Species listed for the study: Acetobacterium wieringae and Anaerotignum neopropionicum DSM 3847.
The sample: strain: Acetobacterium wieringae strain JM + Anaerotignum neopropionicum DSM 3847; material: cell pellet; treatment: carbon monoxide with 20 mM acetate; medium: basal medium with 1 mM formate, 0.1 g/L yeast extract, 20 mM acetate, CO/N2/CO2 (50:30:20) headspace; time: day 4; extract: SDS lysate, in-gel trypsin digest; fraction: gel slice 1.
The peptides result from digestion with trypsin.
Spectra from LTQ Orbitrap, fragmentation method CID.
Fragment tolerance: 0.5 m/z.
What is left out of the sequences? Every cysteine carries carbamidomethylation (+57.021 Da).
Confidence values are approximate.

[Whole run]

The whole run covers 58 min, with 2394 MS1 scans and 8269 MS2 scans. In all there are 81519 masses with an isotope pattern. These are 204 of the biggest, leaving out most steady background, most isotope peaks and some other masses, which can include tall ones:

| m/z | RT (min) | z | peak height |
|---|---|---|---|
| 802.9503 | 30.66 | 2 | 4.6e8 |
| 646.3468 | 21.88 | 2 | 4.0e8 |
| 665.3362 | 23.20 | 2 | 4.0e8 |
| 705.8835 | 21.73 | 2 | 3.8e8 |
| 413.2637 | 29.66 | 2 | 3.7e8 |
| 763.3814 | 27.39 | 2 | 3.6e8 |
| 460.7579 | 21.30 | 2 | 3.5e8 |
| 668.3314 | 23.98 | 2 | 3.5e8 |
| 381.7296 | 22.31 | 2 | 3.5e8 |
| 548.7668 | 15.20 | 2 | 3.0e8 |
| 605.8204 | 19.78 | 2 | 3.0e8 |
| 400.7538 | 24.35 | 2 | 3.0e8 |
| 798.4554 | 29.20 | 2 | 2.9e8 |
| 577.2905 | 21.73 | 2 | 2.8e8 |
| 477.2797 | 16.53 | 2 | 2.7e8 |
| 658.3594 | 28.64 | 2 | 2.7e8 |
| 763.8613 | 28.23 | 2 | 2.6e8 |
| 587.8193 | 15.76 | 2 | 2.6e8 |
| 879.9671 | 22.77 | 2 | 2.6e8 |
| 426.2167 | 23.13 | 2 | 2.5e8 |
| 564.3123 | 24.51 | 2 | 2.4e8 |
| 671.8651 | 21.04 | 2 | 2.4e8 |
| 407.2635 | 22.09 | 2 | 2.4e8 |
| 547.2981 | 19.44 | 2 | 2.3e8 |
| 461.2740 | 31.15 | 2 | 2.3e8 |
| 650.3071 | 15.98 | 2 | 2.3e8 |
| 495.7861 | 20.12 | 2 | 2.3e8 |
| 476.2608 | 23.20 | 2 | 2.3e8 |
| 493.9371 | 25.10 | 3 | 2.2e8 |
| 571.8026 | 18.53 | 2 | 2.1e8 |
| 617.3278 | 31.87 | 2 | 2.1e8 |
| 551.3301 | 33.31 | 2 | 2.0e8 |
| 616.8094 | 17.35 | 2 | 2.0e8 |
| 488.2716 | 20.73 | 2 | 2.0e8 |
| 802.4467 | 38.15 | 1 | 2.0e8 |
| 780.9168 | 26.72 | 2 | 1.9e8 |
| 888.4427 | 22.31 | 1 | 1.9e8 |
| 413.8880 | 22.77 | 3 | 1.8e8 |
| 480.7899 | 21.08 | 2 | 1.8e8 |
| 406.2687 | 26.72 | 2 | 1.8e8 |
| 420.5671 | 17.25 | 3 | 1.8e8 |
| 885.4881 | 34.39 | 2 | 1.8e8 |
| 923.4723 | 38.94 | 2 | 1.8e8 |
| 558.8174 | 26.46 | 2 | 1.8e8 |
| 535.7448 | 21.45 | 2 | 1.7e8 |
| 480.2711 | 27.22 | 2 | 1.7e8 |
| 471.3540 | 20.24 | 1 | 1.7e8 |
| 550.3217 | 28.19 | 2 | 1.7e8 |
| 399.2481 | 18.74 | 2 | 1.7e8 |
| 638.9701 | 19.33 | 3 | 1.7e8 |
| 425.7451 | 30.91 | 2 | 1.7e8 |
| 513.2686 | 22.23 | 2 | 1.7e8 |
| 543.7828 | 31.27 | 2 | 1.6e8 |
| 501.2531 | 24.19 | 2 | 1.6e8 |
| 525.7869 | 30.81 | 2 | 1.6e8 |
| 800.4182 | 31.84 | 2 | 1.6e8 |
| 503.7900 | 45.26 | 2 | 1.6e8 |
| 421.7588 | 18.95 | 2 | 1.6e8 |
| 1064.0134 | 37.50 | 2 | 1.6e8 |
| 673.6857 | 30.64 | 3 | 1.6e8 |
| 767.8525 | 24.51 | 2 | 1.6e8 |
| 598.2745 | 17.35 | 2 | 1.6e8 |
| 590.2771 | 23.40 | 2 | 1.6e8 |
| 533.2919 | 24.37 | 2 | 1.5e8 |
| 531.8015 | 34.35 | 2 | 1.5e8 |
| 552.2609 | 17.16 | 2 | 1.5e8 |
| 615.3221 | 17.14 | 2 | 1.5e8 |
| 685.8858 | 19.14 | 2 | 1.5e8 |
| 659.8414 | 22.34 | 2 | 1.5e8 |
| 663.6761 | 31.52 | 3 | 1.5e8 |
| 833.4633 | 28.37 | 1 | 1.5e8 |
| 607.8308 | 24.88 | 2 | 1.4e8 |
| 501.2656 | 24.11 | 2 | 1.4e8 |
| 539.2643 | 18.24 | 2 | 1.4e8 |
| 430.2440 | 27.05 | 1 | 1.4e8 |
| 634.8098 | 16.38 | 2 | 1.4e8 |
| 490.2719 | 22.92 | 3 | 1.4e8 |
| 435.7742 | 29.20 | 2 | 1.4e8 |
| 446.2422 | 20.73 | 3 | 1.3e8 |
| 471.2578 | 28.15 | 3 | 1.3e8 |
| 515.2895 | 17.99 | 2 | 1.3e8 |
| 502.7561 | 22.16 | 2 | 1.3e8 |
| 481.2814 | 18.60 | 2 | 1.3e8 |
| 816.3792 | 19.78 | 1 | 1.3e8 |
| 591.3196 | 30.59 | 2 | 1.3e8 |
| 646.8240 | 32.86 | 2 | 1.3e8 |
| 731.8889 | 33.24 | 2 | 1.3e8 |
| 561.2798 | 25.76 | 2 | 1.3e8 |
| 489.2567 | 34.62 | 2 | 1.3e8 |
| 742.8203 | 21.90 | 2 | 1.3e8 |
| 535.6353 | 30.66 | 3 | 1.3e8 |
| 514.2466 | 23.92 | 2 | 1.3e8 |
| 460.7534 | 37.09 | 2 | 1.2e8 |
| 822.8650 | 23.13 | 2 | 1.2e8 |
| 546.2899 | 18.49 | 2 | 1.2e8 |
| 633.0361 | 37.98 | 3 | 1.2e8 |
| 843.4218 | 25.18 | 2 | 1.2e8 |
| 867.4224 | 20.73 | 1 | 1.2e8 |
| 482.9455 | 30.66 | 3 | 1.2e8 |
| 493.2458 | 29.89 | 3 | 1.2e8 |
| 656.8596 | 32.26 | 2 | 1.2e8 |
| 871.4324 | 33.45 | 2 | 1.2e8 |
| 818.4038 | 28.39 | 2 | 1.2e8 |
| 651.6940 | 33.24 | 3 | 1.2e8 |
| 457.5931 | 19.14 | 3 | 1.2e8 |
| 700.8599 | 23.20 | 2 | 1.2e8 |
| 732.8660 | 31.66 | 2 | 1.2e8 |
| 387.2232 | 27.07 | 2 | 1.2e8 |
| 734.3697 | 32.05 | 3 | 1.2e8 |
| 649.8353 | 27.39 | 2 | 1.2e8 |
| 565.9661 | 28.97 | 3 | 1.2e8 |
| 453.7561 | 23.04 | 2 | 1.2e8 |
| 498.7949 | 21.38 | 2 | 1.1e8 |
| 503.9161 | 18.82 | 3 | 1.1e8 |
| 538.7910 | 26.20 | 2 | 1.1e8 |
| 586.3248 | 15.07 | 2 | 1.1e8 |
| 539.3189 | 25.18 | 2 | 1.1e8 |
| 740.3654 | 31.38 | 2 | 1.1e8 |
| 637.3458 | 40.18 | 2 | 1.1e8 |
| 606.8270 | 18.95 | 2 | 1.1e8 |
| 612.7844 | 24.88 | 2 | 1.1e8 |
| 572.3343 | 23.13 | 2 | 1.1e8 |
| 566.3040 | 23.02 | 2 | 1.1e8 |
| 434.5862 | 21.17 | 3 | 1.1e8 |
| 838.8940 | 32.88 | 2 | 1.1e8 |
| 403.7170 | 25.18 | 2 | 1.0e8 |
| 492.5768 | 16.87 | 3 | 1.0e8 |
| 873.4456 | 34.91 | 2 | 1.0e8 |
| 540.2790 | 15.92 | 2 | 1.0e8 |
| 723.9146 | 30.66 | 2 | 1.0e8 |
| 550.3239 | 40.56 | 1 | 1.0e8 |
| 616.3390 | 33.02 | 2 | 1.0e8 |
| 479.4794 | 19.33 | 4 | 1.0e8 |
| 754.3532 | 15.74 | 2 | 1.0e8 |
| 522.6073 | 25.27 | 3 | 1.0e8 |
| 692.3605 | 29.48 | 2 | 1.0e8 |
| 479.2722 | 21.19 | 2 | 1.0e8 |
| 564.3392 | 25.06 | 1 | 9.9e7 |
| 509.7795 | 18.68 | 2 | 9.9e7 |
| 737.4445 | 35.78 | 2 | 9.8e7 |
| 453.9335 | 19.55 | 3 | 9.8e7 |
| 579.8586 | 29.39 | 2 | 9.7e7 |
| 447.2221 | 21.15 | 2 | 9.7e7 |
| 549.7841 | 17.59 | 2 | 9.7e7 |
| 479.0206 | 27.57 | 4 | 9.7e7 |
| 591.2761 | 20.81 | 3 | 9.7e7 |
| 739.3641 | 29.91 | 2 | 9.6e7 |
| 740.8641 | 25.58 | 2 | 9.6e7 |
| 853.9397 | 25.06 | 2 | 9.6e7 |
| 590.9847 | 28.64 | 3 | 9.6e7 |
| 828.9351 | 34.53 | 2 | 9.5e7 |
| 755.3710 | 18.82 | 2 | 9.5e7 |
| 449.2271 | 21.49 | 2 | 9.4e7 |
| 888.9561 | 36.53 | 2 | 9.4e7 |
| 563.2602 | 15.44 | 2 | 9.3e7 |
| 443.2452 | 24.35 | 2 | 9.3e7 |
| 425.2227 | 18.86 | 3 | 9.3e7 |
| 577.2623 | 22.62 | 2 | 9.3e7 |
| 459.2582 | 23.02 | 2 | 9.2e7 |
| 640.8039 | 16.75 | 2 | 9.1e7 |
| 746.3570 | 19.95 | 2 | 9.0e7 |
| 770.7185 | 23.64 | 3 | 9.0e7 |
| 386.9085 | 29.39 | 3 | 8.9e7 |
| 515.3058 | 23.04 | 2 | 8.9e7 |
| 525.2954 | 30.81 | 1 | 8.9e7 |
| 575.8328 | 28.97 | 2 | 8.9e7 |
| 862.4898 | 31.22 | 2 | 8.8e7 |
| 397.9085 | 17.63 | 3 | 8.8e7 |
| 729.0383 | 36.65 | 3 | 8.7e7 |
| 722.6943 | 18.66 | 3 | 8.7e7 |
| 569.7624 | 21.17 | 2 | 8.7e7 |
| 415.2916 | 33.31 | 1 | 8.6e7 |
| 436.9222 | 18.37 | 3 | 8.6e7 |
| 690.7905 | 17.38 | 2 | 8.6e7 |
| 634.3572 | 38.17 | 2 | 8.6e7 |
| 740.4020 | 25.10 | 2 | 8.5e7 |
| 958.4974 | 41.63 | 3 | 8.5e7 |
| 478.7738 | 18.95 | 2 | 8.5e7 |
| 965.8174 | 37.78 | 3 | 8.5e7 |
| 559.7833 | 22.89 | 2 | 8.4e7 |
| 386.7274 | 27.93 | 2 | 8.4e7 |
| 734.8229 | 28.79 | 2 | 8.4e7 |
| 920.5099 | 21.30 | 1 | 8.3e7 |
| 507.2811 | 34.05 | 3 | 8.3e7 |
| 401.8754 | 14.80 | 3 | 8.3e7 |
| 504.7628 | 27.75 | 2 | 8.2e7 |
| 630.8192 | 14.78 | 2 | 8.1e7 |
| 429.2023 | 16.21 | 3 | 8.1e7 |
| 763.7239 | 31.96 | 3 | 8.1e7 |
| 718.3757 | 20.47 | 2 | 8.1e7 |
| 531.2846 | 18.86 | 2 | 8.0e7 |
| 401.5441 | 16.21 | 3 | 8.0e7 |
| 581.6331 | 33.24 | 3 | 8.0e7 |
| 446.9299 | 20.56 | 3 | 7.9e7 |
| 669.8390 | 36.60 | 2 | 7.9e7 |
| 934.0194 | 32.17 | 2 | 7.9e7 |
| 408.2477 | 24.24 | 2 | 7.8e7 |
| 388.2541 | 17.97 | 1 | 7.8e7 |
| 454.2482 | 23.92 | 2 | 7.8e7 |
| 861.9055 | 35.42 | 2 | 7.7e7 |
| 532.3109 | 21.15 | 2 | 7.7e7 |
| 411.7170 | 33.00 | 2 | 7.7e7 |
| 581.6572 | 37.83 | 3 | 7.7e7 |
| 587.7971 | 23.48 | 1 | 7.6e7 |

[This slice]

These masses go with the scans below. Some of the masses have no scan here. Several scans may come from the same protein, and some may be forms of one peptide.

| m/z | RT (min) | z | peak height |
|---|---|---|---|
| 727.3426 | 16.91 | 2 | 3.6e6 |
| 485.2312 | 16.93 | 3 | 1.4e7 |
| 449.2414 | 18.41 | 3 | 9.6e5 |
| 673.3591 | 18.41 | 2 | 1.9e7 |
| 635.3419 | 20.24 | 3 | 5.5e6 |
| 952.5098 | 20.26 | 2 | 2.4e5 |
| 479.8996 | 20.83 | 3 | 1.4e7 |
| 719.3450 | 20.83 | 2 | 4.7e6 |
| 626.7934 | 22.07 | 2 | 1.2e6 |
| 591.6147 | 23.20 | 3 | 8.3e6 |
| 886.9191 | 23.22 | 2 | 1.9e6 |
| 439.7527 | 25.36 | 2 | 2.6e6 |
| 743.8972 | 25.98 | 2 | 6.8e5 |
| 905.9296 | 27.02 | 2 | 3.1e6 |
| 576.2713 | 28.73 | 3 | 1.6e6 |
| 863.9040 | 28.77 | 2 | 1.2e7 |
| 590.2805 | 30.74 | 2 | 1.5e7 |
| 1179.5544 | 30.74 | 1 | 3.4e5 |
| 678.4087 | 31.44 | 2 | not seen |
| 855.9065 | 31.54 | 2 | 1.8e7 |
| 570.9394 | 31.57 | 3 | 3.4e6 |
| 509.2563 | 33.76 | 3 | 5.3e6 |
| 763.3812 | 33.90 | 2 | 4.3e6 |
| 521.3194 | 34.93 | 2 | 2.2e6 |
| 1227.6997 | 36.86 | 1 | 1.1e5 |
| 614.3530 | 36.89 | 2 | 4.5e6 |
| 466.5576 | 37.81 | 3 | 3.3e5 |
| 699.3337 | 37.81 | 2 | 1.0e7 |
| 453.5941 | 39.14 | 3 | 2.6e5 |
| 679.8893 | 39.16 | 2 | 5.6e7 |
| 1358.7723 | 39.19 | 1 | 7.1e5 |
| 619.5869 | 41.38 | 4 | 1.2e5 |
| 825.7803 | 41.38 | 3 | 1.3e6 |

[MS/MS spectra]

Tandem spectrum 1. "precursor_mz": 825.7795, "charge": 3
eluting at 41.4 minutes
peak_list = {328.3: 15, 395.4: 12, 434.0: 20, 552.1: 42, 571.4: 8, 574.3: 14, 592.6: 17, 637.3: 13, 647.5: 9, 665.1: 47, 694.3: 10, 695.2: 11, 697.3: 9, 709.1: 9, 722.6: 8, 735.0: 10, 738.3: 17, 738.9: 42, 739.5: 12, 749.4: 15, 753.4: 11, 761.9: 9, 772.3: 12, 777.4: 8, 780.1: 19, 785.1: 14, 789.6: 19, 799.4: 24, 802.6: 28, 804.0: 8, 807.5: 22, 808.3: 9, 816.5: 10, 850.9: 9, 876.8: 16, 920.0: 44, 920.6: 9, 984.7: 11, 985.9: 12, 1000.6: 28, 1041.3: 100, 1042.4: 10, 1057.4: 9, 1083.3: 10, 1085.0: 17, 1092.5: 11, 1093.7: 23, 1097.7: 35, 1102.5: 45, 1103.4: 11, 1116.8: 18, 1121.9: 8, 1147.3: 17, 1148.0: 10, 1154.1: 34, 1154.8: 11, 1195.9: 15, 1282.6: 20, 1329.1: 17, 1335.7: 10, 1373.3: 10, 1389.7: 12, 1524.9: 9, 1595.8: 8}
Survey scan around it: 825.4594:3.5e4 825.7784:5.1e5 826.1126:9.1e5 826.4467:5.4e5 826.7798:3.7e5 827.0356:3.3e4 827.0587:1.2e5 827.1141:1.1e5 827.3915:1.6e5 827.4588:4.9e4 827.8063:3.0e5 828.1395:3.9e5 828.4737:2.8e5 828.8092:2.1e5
Ion assignments: y10 1102.5 | y10++ 552.1 | y12++ 665.1 | y13++ 738.9 | y15++ 876.8 | y16++ 920.0 | y17++ 984.7 | y18++ 1041.3 | y19++ 1097.7 | y20++ 1154.1 | b4 395.4 | b6 637.3 | b9 1000.6 | b10 1147.3 | b20++ 1116.8 | y10 13C 1103.4
Call: APIILESM(ox)EFPEPVIHVAIEPK
Est. probability: 0.99
Other possibilities: n/a
Source protein: Elongation factor G (fusA_2, A0A1F2PEN7)

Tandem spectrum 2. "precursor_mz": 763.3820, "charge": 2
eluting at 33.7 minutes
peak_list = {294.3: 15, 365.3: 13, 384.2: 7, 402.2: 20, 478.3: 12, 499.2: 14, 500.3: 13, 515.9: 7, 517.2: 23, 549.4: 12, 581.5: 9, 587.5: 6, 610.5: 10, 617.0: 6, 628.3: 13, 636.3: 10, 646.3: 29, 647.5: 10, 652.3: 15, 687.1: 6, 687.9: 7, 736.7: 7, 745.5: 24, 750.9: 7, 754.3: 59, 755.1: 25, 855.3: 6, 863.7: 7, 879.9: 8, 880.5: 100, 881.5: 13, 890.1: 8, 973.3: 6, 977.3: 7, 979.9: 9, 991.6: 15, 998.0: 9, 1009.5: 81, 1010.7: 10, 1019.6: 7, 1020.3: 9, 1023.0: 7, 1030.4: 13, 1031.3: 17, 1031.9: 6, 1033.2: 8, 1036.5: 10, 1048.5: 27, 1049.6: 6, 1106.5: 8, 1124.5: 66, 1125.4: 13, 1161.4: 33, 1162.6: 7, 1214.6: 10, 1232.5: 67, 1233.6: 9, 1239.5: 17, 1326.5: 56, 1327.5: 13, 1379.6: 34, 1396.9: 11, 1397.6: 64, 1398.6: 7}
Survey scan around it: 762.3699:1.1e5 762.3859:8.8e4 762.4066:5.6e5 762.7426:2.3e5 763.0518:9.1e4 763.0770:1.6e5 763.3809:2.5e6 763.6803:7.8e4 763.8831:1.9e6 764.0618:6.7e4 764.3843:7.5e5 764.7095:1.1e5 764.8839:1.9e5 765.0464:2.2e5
Ion assignments: y2 294.3 | y3 365.3 | y4 478.3 | y5 549.4 | y6 636.3 | y8 880.5 | y9 1009.5 | y10 1124.5 | y11 1239.5 | y12 1326.5 | y13 1397.6 | b4 402.2 | b5 517.2 | b6 646.3 | b9 977.3 | b10 1048.5 | b11 1161.4 | b11++ 581.5 | b12 1232.5 | b13 1379.6 | y10-H2O 1106.5 | b4-H2O 384.2 | b5-H2O 499.2 | b6-H2O 628.3 | b10-H2O 1030.4 | b10-NH3 1031.3 | b12-H2O 1214.6 | parent-H2O++ 754.3 | b6 13C 647.5 | y8 13C 881.5 | b10 13C 1049.6 | y10 13C 1125.4 | b11 13C 1162.6 | b12 13C 1233.6 | y12 13C 1327.5 | y13 13C 1398.6
Call: KASDDEPFSALAFK
Est. probability: 0.99
Other possibilities: n/a
Source protein: Elongation factor G (fusA_2, A0A1F2PEN7)

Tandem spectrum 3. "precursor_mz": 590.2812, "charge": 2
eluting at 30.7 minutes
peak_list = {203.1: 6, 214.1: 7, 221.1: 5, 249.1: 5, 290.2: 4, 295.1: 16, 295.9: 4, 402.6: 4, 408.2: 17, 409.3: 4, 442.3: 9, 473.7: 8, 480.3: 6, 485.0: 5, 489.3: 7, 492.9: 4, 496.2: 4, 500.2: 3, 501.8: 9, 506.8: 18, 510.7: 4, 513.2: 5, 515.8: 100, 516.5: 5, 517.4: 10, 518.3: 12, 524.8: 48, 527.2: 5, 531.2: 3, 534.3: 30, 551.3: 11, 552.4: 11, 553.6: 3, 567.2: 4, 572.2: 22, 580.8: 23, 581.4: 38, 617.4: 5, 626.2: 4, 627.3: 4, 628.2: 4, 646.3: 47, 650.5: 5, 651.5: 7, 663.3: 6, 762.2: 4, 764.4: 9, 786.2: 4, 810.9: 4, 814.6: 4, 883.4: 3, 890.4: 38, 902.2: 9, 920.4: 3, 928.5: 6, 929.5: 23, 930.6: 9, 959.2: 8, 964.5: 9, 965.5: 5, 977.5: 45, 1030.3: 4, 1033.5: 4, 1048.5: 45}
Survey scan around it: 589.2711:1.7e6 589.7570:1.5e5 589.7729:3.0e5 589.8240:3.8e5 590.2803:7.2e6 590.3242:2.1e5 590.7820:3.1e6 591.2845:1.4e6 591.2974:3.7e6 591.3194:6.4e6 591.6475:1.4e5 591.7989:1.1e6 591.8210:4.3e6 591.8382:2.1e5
Relative to scan 2, the neutral mass is about 346.20 Da lighter. The peaks in common include scan 2's b5, b6, b9 and b10. Shifted by that mass: that scan's y5 to 203.1 (y2 here), y6 to 290.2 (y3 here), y8 to 534.3 (y5 here), y9 to 663.3 (y6 here).
Ion assignments: y2 203.1 | y3 290.2 | y5 534.3 | y6 663.3 | b5 517.4 | b6 646.3 | b8 890.4 | b9 977.5 | b10 1048.5 | b10++ 524.8 | y10-H2O 1033.5 | b5-NH3 500.2 | parent-H2O++ 581.4
Call: KASDDEPFSAL
Est. probability: 0.99
Other possibilities: n/a
Source protein: Elongation factor G (fusA_2, A0A1F2PEN7)

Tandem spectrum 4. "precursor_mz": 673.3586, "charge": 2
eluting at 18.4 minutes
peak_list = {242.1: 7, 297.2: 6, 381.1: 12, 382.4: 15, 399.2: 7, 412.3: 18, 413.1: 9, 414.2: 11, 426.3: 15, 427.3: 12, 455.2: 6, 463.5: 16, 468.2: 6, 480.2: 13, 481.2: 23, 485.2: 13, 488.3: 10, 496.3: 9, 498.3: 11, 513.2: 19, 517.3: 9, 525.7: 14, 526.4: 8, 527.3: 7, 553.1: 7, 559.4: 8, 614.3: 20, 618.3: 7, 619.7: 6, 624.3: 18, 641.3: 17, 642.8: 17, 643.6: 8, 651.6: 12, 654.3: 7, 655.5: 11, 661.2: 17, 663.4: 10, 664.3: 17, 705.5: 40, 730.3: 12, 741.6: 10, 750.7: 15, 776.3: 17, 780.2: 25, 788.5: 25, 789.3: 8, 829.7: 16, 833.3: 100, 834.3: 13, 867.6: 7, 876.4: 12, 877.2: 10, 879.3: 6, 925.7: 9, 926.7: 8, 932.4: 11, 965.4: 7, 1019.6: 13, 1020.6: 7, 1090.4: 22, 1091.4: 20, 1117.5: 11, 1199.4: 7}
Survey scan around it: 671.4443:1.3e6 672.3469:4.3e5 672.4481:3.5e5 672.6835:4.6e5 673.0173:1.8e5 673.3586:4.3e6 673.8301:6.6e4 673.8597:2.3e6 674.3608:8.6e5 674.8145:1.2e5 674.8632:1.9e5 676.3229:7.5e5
Ion assignments: y3 381.1 | y4 480.2 | y6 705.5 | y7 776.3 | y8 833.3 | y9 932.4 | y11 1117.5 | y11++ 559.4 | b4 414.2 | b5 513.2 | b7 641.3 | b10 965.4 | b12 1199.4 | b5-NH3 496.3 | b6-NH3 553.1 | a5 485.2 | b7-NH3 or y12++ 624.3 | parent-H2O++ 664.3 | y8 13C 834.3
Call: VEANVGAPQVAYK
Est. probability: 0.99
Other possibilities: n/a
Source protein: Elongation factor G (fusA_2, A0A1F2PEN7)

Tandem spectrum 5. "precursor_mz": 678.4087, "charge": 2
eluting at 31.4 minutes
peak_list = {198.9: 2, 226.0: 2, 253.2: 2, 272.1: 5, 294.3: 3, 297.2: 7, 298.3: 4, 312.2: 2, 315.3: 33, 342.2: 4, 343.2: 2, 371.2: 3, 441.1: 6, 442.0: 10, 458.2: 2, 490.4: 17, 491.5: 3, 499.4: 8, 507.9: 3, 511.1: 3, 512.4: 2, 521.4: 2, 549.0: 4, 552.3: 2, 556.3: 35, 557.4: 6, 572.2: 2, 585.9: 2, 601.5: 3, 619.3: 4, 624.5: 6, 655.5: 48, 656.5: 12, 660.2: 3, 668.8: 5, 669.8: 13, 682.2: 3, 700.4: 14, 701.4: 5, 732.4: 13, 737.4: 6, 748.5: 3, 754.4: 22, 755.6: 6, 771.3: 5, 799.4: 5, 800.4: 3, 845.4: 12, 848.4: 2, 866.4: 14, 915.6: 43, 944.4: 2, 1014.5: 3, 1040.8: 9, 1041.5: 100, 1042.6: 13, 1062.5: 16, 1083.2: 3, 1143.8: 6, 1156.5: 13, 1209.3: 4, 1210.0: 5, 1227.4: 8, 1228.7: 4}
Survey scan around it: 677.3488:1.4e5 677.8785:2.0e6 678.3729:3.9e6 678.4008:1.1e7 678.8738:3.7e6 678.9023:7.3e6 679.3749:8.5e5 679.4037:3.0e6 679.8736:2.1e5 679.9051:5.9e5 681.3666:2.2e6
Ion assignments: y4 490.4 | y5 619.3 | y6 732.4 | y7 845.4 | y8 944.4 | y9 1041.5 | y9++ 521.4 | y10 1156.5 | b3 315.3 | b5 511.1 | b6 624.5 | b7 737.4 | b8 866.4 | b10 1062.5 | b3-H2O 297.2 | b8-H2O 848.4 | y4 13C 491.5 | y9 13C 1042.6
Call: KADPVILEPVFK
Est. probability: 0.90
Other possibilities: n/a
Source protein: Elongation factor G (fusA_2, A0A1F2PEN7)

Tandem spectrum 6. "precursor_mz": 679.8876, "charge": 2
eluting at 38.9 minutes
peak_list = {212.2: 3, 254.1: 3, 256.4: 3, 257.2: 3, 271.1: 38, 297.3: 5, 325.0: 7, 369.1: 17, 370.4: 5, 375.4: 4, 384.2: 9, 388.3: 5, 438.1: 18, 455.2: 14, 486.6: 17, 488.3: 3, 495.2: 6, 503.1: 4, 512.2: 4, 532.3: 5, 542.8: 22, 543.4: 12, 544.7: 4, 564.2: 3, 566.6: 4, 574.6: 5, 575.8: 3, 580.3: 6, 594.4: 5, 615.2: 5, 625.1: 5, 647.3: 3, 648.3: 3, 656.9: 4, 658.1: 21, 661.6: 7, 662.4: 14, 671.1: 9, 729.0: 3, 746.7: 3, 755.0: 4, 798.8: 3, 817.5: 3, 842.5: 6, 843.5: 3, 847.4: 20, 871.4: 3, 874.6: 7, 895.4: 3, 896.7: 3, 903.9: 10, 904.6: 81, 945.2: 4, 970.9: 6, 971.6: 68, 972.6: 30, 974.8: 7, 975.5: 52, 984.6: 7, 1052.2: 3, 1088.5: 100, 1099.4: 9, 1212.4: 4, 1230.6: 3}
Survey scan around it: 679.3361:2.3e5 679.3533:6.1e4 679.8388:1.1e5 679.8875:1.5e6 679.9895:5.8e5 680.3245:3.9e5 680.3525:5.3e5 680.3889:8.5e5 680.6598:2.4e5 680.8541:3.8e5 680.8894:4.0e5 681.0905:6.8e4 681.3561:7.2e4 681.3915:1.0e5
Ion assignments: y3 375.4 | y4 488.3 | y7 847.4 | y8 904.6 | y9 975.5 | y10 1088.5 | y11++ 594.4 | b3 271.1 | b4 384.2 | b5 455.2 | b6 512.2 | b9 871.4 | b10 984.6 | b11 1099.4 | b3-NH3 254.1 | b5-NH3 438.1 | b6-NH3 495.2 | b7-NH3 658.1 | a7 647.3 | parent-H2O++ 671.1
Call: NGVLAGYPVLDLK
Est. probability: 0.99
Other possibilities: n/a
Source protein: Elongation factor G (fusA_2, A0A1F2PEN7)

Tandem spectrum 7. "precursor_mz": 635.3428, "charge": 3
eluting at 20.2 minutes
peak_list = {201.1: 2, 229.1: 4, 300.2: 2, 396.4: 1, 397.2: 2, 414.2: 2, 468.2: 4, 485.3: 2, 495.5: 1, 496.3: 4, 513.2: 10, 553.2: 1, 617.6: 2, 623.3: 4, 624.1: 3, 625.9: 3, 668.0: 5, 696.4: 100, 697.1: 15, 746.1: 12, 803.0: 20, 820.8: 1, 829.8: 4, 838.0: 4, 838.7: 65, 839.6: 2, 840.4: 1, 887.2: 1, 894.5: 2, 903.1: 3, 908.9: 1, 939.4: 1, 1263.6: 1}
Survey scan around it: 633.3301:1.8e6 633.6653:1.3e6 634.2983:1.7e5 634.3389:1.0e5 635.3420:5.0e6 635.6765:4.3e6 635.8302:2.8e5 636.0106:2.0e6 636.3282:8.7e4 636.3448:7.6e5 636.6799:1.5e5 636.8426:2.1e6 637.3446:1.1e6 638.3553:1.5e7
Compared with scan 4, the neutral mass is about 558.30 Da heavier. The peaks in common include that scan's b4 and b5. Shifted by that mass, divided by the ion's charge: scan 4's y6 to 1263.6 (y11 here), y11++ to 838.7 (y16++ here).
Ion assignments: y11 1263.6 | y12++ 668.0 | y13++ 696.4 | y14++ 746.1 | y15++ 803.0 | y16++ 838.7 | y17++ 903.1 | b2 229.1 | b3 300.2 | b4 414.2 | b5 513.2 | b5-NH3 496.3
Call: VEANVGAPQVAYKESITK
Est. probability: 0.90
Other possibilities: n/a
Source protein: Elongation factor G (fusA_2, A0A1F2PEN7)

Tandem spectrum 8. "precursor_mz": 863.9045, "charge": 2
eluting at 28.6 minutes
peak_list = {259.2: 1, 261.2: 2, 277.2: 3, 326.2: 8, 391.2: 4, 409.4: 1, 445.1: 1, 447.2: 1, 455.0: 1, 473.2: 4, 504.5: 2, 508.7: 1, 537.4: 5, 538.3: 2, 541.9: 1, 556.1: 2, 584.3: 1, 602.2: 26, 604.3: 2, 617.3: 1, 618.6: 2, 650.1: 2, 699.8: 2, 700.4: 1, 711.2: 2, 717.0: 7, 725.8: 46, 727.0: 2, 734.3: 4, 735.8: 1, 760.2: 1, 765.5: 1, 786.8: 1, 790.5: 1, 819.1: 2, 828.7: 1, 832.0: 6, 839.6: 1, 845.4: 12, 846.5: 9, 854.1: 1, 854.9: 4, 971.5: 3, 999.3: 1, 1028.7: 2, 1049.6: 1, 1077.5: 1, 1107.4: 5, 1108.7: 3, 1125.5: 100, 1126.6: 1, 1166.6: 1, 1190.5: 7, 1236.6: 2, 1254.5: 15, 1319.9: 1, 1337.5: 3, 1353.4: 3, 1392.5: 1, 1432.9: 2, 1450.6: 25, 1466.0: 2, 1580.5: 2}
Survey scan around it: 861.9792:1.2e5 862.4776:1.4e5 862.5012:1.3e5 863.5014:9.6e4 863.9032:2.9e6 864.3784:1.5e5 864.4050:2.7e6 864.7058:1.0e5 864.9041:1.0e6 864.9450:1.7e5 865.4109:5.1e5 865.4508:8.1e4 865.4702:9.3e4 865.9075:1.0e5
Ion assignments: y4 537.4 | y5 650.1 | y8 971.5 | y9 1028.7 | y10 1125.5 | y11 1254.5 | y13 1450.6 | y13++ 725.8 | b2 277.2 | b4 473.2 | b5 602.2 | b11 1190.5 | b12 1337.5 | b14 1580.5 | y10-H2O 1107.4 | y10-NH3 1108.7 | y13-H2O++ 717.0 | parent-H2O++ 854.9 | y4 13C 538.3 | y10 13C 1126.6
Call: M(ox)EPVEPGTGYIFENK
Est. probability: 0.99
Other possibilities: n/a
Source protein: Elongation factor G (fusA_2, A0A1F2PEN7)

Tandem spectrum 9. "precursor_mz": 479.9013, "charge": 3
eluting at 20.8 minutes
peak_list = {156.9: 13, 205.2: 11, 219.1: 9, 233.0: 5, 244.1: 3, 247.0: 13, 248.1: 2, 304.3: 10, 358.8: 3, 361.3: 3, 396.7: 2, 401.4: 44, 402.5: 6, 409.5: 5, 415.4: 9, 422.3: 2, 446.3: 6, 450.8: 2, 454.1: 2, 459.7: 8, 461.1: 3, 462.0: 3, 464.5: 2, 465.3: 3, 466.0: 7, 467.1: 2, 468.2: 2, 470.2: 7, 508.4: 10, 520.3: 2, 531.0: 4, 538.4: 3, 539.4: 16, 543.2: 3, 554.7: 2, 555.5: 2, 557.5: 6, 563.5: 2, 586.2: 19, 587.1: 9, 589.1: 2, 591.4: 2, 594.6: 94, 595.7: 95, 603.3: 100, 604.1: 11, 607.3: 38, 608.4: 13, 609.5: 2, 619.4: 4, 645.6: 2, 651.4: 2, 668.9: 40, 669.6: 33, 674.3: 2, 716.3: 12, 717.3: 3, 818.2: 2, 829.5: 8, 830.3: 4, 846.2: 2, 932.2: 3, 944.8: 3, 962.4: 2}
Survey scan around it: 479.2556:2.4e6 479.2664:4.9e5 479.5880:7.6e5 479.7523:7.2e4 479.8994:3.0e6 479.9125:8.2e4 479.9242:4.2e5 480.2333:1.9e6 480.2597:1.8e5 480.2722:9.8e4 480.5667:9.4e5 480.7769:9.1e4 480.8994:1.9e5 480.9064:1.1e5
Ion assignments: y2 244.1 | y5 543.2 | y8++ 466.0 | y10++ 603.3 | y11++ 668.9 | b2 233.0 | b3 361.3 | b4 508.4 | a2 205.2 | y9++ or b9-H2O++ 539.4
Call: TMQFSHYEAVPK
Est. probability: 0.95
Other possibilities: n/a
Source protein: Elongation factor G (fusA_2, A0A1F2PEN7)

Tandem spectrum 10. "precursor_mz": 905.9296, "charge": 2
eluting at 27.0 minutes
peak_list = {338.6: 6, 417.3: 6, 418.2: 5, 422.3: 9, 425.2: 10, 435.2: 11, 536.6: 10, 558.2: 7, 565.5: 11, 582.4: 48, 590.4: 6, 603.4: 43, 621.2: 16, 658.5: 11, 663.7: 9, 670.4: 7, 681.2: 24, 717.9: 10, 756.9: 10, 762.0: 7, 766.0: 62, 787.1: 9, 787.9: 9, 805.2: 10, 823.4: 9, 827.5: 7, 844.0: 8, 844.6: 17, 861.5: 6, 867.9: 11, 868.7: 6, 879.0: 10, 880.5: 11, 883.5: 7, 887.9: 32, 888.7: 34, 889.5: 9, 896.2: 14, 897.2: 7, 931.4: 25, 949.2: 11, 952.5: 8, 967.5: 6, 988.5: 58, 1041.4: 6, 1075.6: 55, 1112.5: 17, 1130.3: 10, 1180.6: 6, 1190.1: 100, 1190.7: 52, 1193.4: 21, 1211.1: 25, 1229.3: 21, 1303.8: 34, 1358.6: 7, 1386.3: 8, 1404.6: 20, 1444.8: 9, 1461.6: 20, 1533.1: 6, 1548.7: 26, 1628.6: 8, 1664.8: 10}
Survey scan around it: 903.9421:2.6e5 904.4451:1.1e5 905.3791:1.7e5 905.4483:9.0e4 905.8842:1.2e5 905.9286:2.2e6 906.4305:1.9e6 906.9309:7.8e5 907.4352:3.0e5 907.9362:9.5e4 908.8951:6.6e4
Ion assignments: y4 435.2 | y5 582.4 | y6 681.2 | y7 844.6 | y8 931.4 | y9 988.5 | y10 1075.6 | y11 1190.7 | y12 1303.8 | y13 1404.6 | y14 1461.6 | y15 1548.7 | b6 621.2 | b8 823.4 | b9 880.5 | b10 967.5 | b11 1130.3 | b12 1229.3 | b16 1664.8 | y4-H2O 417.3 | y7-NH3 827.5 | y15-H2O++ 766.0 | b6-H2O 603.4 | b11-H2O 1112.5 | b13-H2O 1358.6
Call: VYSGTIDSGSYVFNSSK
Est. probability: 0.99
Other possibilities: n/a
Source protein: Elongation factor G (fusA_2, A0A1F2PEN7)

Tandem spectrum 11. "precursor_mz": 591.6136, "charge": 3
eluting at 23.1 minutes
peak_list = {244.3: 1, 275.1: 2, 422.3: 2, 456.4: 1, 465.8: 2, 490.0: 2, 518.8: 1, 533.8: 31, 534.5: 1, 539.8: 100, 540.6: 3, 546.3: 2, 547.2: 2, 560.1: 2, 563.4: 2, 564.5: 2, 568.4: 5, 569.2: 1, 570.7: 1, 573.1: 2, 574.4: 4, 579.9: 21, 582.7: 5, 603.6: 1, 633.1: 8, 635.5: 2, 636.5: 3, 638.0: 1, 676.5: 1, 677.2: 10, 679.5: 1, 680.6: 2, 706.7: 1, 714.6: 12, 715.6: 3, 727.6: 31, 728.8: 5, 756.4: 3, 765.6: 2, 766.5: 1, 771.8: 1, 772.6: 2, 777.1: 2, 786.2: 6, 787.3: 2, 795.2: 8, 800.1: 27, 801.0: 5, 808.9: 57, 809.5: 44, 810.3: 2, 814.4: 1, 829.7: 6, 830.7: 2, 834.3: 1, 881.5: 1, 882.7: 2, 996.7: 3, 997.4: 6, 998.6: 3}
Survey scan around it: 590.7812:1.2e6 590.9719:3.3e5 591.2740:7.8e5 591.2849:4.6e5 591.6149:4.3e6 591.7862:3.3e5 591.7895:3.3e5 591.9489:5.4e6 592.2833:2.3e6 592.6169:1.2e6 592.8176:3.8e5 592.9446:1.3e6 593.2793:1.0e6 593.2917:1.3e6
Ion assignments: y11++ 677.2 | y12++ 727.6 | y13++ 808.9 | b5 568.4 | y13-H2O++ 800.1 | b13-H2O++ 756.4 | y13-H2O+++ or b9++ 533.8
Call: GVYTM(ox)QFSHYEAVPK
Est. probability: 0.99
Other possibilities: n/a
Source protein: Elongation factor G (fusA_2, A0A1F2PEN7)

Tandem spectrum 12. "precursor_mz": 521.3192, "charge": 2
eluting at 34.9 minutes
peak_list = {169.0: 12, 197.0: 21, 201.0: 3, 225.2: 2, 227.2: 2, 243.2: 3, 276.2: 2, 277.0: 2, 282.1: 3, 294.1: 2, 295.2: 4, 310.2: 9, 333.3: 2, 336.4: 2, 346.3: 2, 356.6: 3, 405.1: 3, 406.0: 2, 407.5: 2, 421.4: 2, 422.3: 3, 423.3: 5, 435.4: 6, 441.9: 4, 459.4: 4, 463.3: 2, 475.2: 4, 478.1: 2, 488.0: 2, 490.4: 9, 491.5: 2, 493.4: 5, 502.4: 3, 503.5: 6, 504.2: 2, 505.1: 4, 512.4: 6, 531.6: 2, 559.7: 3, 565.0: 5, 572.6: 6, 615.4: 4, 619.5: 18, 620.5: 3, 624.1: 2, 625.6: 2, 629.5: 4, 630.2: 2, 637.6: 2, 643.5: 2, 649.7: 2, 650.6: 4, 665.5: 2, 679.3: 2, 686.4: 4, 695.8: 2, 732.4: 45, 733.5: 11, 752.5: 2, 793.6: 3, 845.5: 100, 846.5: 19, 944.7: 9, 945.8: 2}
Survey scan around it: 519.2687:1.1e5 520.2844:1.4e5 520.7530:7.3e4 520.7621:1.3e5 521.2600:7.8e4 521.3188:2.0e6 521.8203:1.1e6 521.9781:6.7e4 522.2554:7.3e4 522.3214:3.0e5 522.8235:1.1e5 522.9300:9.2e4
Compared with scan 5, the neutral mass is about 314.18 Da lighter. Shared peaks include scan 5's y4, y5, y6, y7 and y8. Shifted by that mass: that scan's b5 to 197.0 (b2 here), b6 to 310.2 (b3 here).
Ion assignments: y4 490.4 | y5 619.5 | y6 732.4 | y7 845.5 | y8 944.7 | b2 197.0 | b3 310.2 | y2-H2O 276.2 | a2 169.0 | a3 282.1 | y4 13C 491.5 | y5 13C 620.5 | y6 13C 733.5 | y7 13C 846.5 | y8 13C 945.8
Call: PVILEPVFK
Est. probability: 0.90
Other possibilities: PVIIGTKADK, probability 0.05
Source protein: Elongation factor G (fusA_2, A0A1F2PEN7)

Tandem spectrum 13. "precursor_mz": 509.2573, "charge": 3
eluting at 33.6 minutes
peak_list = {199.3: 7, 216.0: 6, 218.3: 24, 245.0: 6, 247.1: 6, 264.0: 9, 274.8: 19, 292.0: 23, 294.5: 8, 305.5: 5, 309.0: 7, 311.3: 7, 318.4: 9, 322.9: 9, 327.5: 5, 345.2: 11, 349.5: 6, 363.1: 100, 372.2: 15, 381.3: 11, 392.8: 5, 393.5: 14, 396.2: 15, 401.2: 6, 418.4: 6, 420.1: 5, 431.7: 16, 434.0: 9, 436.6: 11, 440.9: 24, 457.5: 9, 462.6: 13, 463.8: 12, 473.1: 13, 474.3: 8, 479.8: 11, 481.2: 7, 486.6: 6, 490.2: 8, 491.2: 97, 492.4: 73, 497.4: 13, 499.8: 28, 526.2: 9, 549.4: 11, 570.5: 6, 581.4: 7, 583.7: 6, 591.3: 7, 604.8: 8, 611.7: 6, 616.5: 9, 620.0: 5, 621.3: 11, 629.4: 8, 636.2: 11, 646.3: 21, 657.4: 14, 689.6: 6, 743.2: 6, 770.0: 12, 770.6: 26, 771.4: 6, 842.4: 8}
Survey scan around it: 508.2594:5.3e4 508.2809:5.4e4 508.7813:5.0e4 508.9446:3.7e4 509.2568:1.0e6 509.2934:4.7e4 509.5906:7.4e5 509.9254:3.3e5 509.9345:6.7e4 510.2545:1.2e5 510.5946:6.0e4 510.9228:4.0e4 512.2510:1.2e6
The same neutral mass as scan 2, in a different charge state and at about the same time. Recurring here: that scan's b6, b11++, y5 and y6.
Ion assignments: y5 549.4 | y6 636.2 | y8++ 440.9 | b6 646.3 | b7++ 372.2 | b11++ 581.4 | b7-H2O++ 363.1
Call: KASDDEPFSALAFK
Est. probability: 0.95
Other possibilities: n/a
Source protein: Elongation factor G (fusA_2, A0A1F2PEN7)

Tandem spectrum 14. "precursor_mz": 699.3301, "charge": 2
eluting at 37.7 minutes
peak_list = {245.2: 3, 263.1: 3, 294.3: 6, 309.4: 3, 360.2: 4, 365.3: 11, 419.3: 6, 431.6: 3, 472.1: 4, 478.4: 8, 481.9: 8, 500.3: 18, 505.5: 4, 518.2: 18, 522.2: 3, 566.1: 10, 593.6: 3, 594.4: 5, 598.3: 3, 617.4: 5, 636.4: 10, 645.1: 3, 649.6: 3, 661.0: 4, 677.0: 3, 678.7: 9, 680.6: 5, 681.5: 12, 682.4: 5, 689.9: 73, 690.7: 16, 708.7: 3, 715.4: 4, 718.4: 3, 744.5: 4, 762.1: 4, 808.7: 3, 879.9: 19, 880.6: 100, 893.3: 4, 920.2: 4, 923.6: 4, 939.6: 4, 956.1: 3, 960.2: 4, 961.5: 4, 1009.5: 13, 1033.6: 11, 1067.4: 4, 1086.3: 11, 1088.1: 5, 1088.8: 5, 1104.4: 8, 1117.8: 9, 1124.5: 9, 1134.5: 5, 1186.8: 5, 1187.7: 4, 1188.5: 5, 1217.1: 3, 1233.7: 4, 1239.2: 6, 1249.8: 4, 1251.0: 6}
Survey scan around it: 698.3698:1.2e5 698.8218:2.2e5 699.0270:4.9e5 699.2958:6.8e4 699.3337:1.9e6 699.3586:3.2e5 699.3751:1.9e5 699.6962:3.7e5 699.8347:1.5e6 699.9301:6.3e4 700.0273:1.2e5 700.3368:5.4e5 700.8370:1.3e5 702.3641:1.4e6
Against scan 2, the neutral mass is about 128.10 Da lighter. The peaks in common include scan 2's y2, y3, y4, y6, y8, y9 and y10. Moved by the same mass: scan 2's b6 to 518.2 (b5 here), b11 to 1033.6 (b10 here).
Ion assignments: y2 294.3 | y3 365.3 | y4 478.4 | y6 636.4 | y8 880.6 | y9 1009.5 | y9++ 505.5 | y10 1124.5 | b5 518.2 | b10 1033.6 | b5-H2O 500.3 | b12-H2O 1233.7 | parent-H2O++ 689.9
Call: ASDDEPFSALAFK
Est. probability: 0.99
Other possibilities: n/a
Source protein: Elongation factor G (fusA_2, A0A1F2PEN7)

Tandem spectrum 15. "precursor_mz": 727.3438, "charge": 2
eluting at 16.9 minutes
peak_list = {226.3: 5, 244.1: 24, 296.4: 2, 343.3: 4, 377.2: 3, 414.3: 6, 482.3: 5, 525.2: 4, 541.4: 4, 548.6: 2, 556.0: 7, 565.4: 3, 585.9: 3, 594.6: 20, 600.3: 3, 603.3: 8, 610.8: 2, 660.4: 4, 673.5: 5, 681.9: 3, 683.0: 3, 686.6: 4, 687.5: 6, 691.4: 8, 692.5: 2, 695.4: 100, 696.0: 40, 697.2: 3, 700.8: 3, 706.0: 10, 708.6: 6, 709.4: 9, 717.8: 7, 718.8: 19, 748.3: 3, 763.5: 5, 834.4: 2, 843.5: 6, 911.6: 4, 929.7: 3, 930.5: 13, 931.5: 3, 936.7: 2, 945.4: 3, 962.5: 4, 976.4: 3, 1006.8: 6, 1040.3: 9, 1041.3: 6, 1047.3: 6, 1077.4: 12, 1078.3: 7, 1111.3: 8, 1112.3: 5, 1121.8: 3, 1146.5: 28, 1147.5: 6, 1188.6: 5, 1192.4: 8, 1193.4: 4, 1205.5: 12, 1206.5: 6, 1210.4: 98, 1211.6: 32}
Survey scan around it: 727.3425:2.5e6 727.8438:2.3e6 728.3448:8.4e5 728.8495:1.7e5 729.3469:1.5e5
Against scan 9, the neutral mass is about 15.99 Da heavier. The peaks in common include scan 9's y2 and y10++. Moved by the same mass: that scan's b3 to 377.2.
Ion assignments: y2 244.1 | y8 930.5 | y9 1077.4 | y10 1205.5 | y10++ 603.3 | b3 377.2 | b6 748.3 | b8 1040.3 | b9 1111.3 | b10 1210.4 | y5-H2O 525.2 | b10-H2O 1192.4 | y8 13C 931.5 | b8 13C 1041.3 | y9 13C 1078.3 | b9 13C 1112.3 | y10 13C 1206.5 | b10 13C 1211.6
Call: TM(ox)QFSHYEAVPK
Est. probability: 0.99
Other possibilities: n/a
Source protein: Elongation factor G (fusA_2, A0A1F2PEN7)

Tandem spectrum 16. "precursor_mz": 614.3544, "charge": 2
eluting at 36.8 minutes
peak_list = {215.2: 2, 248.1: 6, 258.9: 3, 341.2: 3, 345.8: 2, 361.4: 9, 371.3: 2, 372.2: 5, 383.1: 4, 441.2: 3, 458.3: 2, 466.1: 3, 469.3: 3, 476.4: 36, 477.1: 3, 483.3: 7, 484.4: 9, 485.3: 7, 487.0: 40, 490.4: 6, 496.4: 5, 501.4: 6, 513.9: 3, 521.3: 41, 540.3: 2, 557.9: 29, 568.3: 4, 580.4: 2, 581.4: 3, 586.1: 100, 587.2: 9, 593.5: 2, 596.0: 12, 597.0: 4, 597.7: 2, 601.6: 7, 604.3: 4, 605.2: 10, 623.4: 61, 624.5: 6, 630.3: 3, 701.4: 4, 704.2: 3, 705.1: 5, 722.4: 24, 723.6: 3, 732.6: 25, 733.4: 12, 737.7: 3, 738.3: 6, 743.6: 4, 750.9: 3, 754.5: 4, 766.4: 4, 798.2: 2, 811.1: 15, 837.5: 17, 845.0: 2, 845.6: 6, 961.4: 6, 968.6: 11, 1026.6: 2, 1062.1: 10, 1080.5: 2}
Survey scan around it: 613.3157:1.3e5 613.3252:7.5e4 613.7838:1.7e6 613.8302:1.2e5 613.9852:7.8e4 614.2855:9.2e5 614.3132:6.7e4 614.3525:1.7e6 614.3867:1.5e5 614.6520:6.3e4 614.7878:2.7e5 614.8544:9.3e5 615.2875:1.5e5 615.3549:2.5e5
Relative to scan 5, this peptide measures about 128.11 Da lighter. The peaks in common include scan 5's y4, y6, y7 and y9++. Moved by the same mass: that scan's b5 to 383.1 (b4 here), b6 to 496.4 (b5 here), b8 to 738.3 (b7 here).
Ion assignments: y4 490.4 | y6 732.6 | y7 845.6 | y9++ 521.3 | b4 383.1 | b5 496.4 | b7 738.3 | a6 581.4 | parent-H2O++ 605.2
Call: ADPVILEPVFK
Est. probability: 0.90
Other possibilities: n/a
Source protein: Elongation factor G (fusA_2, A0A1F2PEN7)

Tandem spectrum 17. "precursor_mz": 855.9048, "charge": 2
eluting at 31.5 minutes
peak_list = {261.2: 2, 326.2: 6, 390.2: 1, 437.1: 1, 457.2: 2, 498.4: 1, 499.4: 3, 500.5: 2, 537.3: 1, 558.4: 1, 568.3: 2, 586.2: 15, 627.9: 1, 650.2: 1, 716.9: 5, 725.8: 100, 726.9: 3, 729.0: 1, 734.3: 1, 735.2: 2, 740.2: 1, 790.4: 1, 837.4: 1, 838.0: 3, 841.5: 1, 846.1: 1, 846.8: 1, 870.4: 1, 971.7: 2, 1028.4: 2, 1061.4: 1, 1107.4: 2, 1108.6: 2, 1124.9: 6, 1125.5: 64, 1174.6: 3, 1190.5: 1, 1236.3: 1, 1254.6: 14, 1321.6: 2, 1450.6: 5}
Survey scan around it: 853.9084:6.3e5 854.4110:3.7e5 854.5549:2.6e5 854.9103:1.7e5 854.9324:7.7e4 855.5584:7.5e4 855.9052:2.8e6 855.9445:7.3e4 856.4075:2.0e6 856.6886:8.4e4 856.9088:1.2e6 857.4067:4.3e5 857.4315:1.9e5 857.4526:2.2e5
Compared with scan 8, the neutral mass is about 16.00 Da lighter. The peaks in common include scan 8's y10, y11 and y13++. Shifted by that mass: scan 8's b5 to 586.2, b11 to 1174.6.
Ion assignments: y10 1125.5 | y11 1254.6 | y13++ 725.8 | b5 586.2 | b11 1174.6 | y13-H2O++ 716.9
Call: MEPVEPGTGYIFENK
Est. probability: 0.99
Other possibilities: n/a
Source protein: Elongation factor G (fusA_2, A0A1F2PEN7)

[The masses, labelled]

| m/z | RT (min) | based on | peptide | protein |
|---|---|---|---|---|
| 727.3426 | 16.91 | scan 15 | TM(ox)QFSHYEAVPK | Elongation factor G (A0A1F2PEN7) |
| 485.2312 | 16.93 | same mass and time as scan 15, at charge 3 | TM(ox)QFSHYEAVPK | Elongation factor G (A0A1F2PEN7) |
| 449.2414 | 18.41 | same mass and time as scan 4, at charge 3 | VEANVGAPQVAYK | Elongation factor G (A0A1F2PEN7) |
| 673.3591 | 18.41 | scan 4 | VEANVGAPQVAYK | Elongation factor G (A0A1F2PEN7) |
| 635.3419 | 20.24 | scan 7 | VEANVGAPQVAYKESITK | Elongation factor G (A0A1F2PEN7) |
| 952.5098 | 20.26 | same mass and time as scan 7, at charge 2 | VEANVGAPQVAYKESITK | Elongation factor G (A0A1F2PEN7) |
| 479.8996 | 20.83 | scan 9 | TMQFSHYEAVPK | Elongation factor G (A0A1F2PEN7) |
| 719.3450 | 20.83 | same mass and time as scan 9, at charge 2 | TMQFSHYEAVPK | Elongation factor G (A0A1F2PEN7) |
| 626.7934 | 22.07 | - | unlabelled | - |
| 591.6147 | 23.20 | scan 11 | GVYTM(ox)QFSHYEAVPK | Elongation factor G (A0A1F2PEN7) |
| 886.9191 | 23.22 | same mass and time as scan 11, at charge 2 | GVYTM(ox)QFSHYEAVPK | Elongation factor G (A0A1F2PEN7) |
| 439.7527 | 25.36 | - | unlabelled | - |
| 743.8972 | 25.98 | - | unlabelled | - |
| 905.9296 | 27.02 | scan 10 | VYSGTIDSGSYVFNSSK | Elongation factor G (A0A1F2PEN7) |
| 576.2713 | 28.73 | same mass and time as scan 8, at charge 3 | M(ox)EPVEPGTGYIFENK | Elongation factor G (A0A1F2PEN7) |
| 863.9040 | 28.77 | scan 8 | M(ox)EPVEPGTGYIFENK | Elongation factor G (A0A1F2PEN7) |
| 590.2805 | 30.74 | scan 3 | KASDDEPFSAL | Elongation factor G (A0A1F2PEN7) |
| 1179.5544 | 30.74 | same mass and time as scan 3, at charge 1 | KASDDEPFSAL | Elongation factor G (A0A1F2PEN7) |
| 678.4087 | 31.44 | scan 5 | KADPVILEPVFK | Elongation factor G (A0A1F2PEN7) |
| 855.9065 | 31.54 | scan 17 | MEPVEPGTGYIFENK | Elongation factor G (A0A1F2PEN7) |
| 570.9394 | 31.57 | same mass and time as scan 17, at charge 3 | MEPVEPGTGYIFENK | Elongation factor G (A0A1F2PEN7) |
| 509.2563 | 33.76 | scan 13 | KASDDEPFSALAFK | Elongation factor G (A0A1F2PEN7) |
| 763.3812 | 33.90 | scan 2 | KASDDEPFSALAFK | Elongation factor G (A0A1F2PEN7) |
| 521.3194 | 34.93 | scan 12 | PVILEPVFK | Elongation factor G (A0A1F2PEN7) |
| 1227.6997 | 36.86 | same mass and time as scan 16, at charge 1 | ADPVILEPVFK | Elongation factor G (A0A1F2PEN7) |
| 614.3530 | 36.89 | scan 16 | ADPVILEPVFK | Elongation factor G (A0A1F2PEN7) |
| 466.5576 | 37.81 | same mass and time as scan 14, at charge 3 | ASDDEPFSALAFK | Elongation factor G (A0A1F2PEN7) |
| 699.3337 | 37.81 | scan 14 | ASDDEPFSALAFK | Elongation factor G (A0A1F2PEN7) |
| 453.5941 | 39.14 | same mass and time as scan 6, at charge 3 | NGVLAGYPVLDLK | Elongation factor G (A0A1F2PEN7) |
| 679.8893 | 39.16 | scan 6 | NGVLAGYPVLDLK | Elongation factor G (A0A1F2PEN7) |
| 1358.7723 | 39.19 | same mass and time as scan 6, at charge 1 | NGVLAGYPVLDLK | Elongation factor G (A0A1F2PEN7) |
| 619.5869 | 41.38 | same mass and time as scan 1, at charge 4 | APIILESM(ox)EFPEPVIHVAIEPK | Elongation factor G (A0A1F2PEN7) |
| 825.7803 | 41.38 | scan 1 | APIILESM(ox)EFPEPVIHVAIEPK | Elongation factor G (A0A1F2PEN7) |

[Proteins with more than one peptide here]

- Scans 1, 2, 3, 4, 5, 6, 7, 8, 9, 10, 11, 12, 13, 14, 15, 16 and 17: 14 peptides of Elongation factor G (fusA_2, A0A1F2PEN7). These scans cover residues 301-314, 329-345, 393-414, 470-487, 512-526, 550-562, 594-605 and 665-679 of its 691 residues.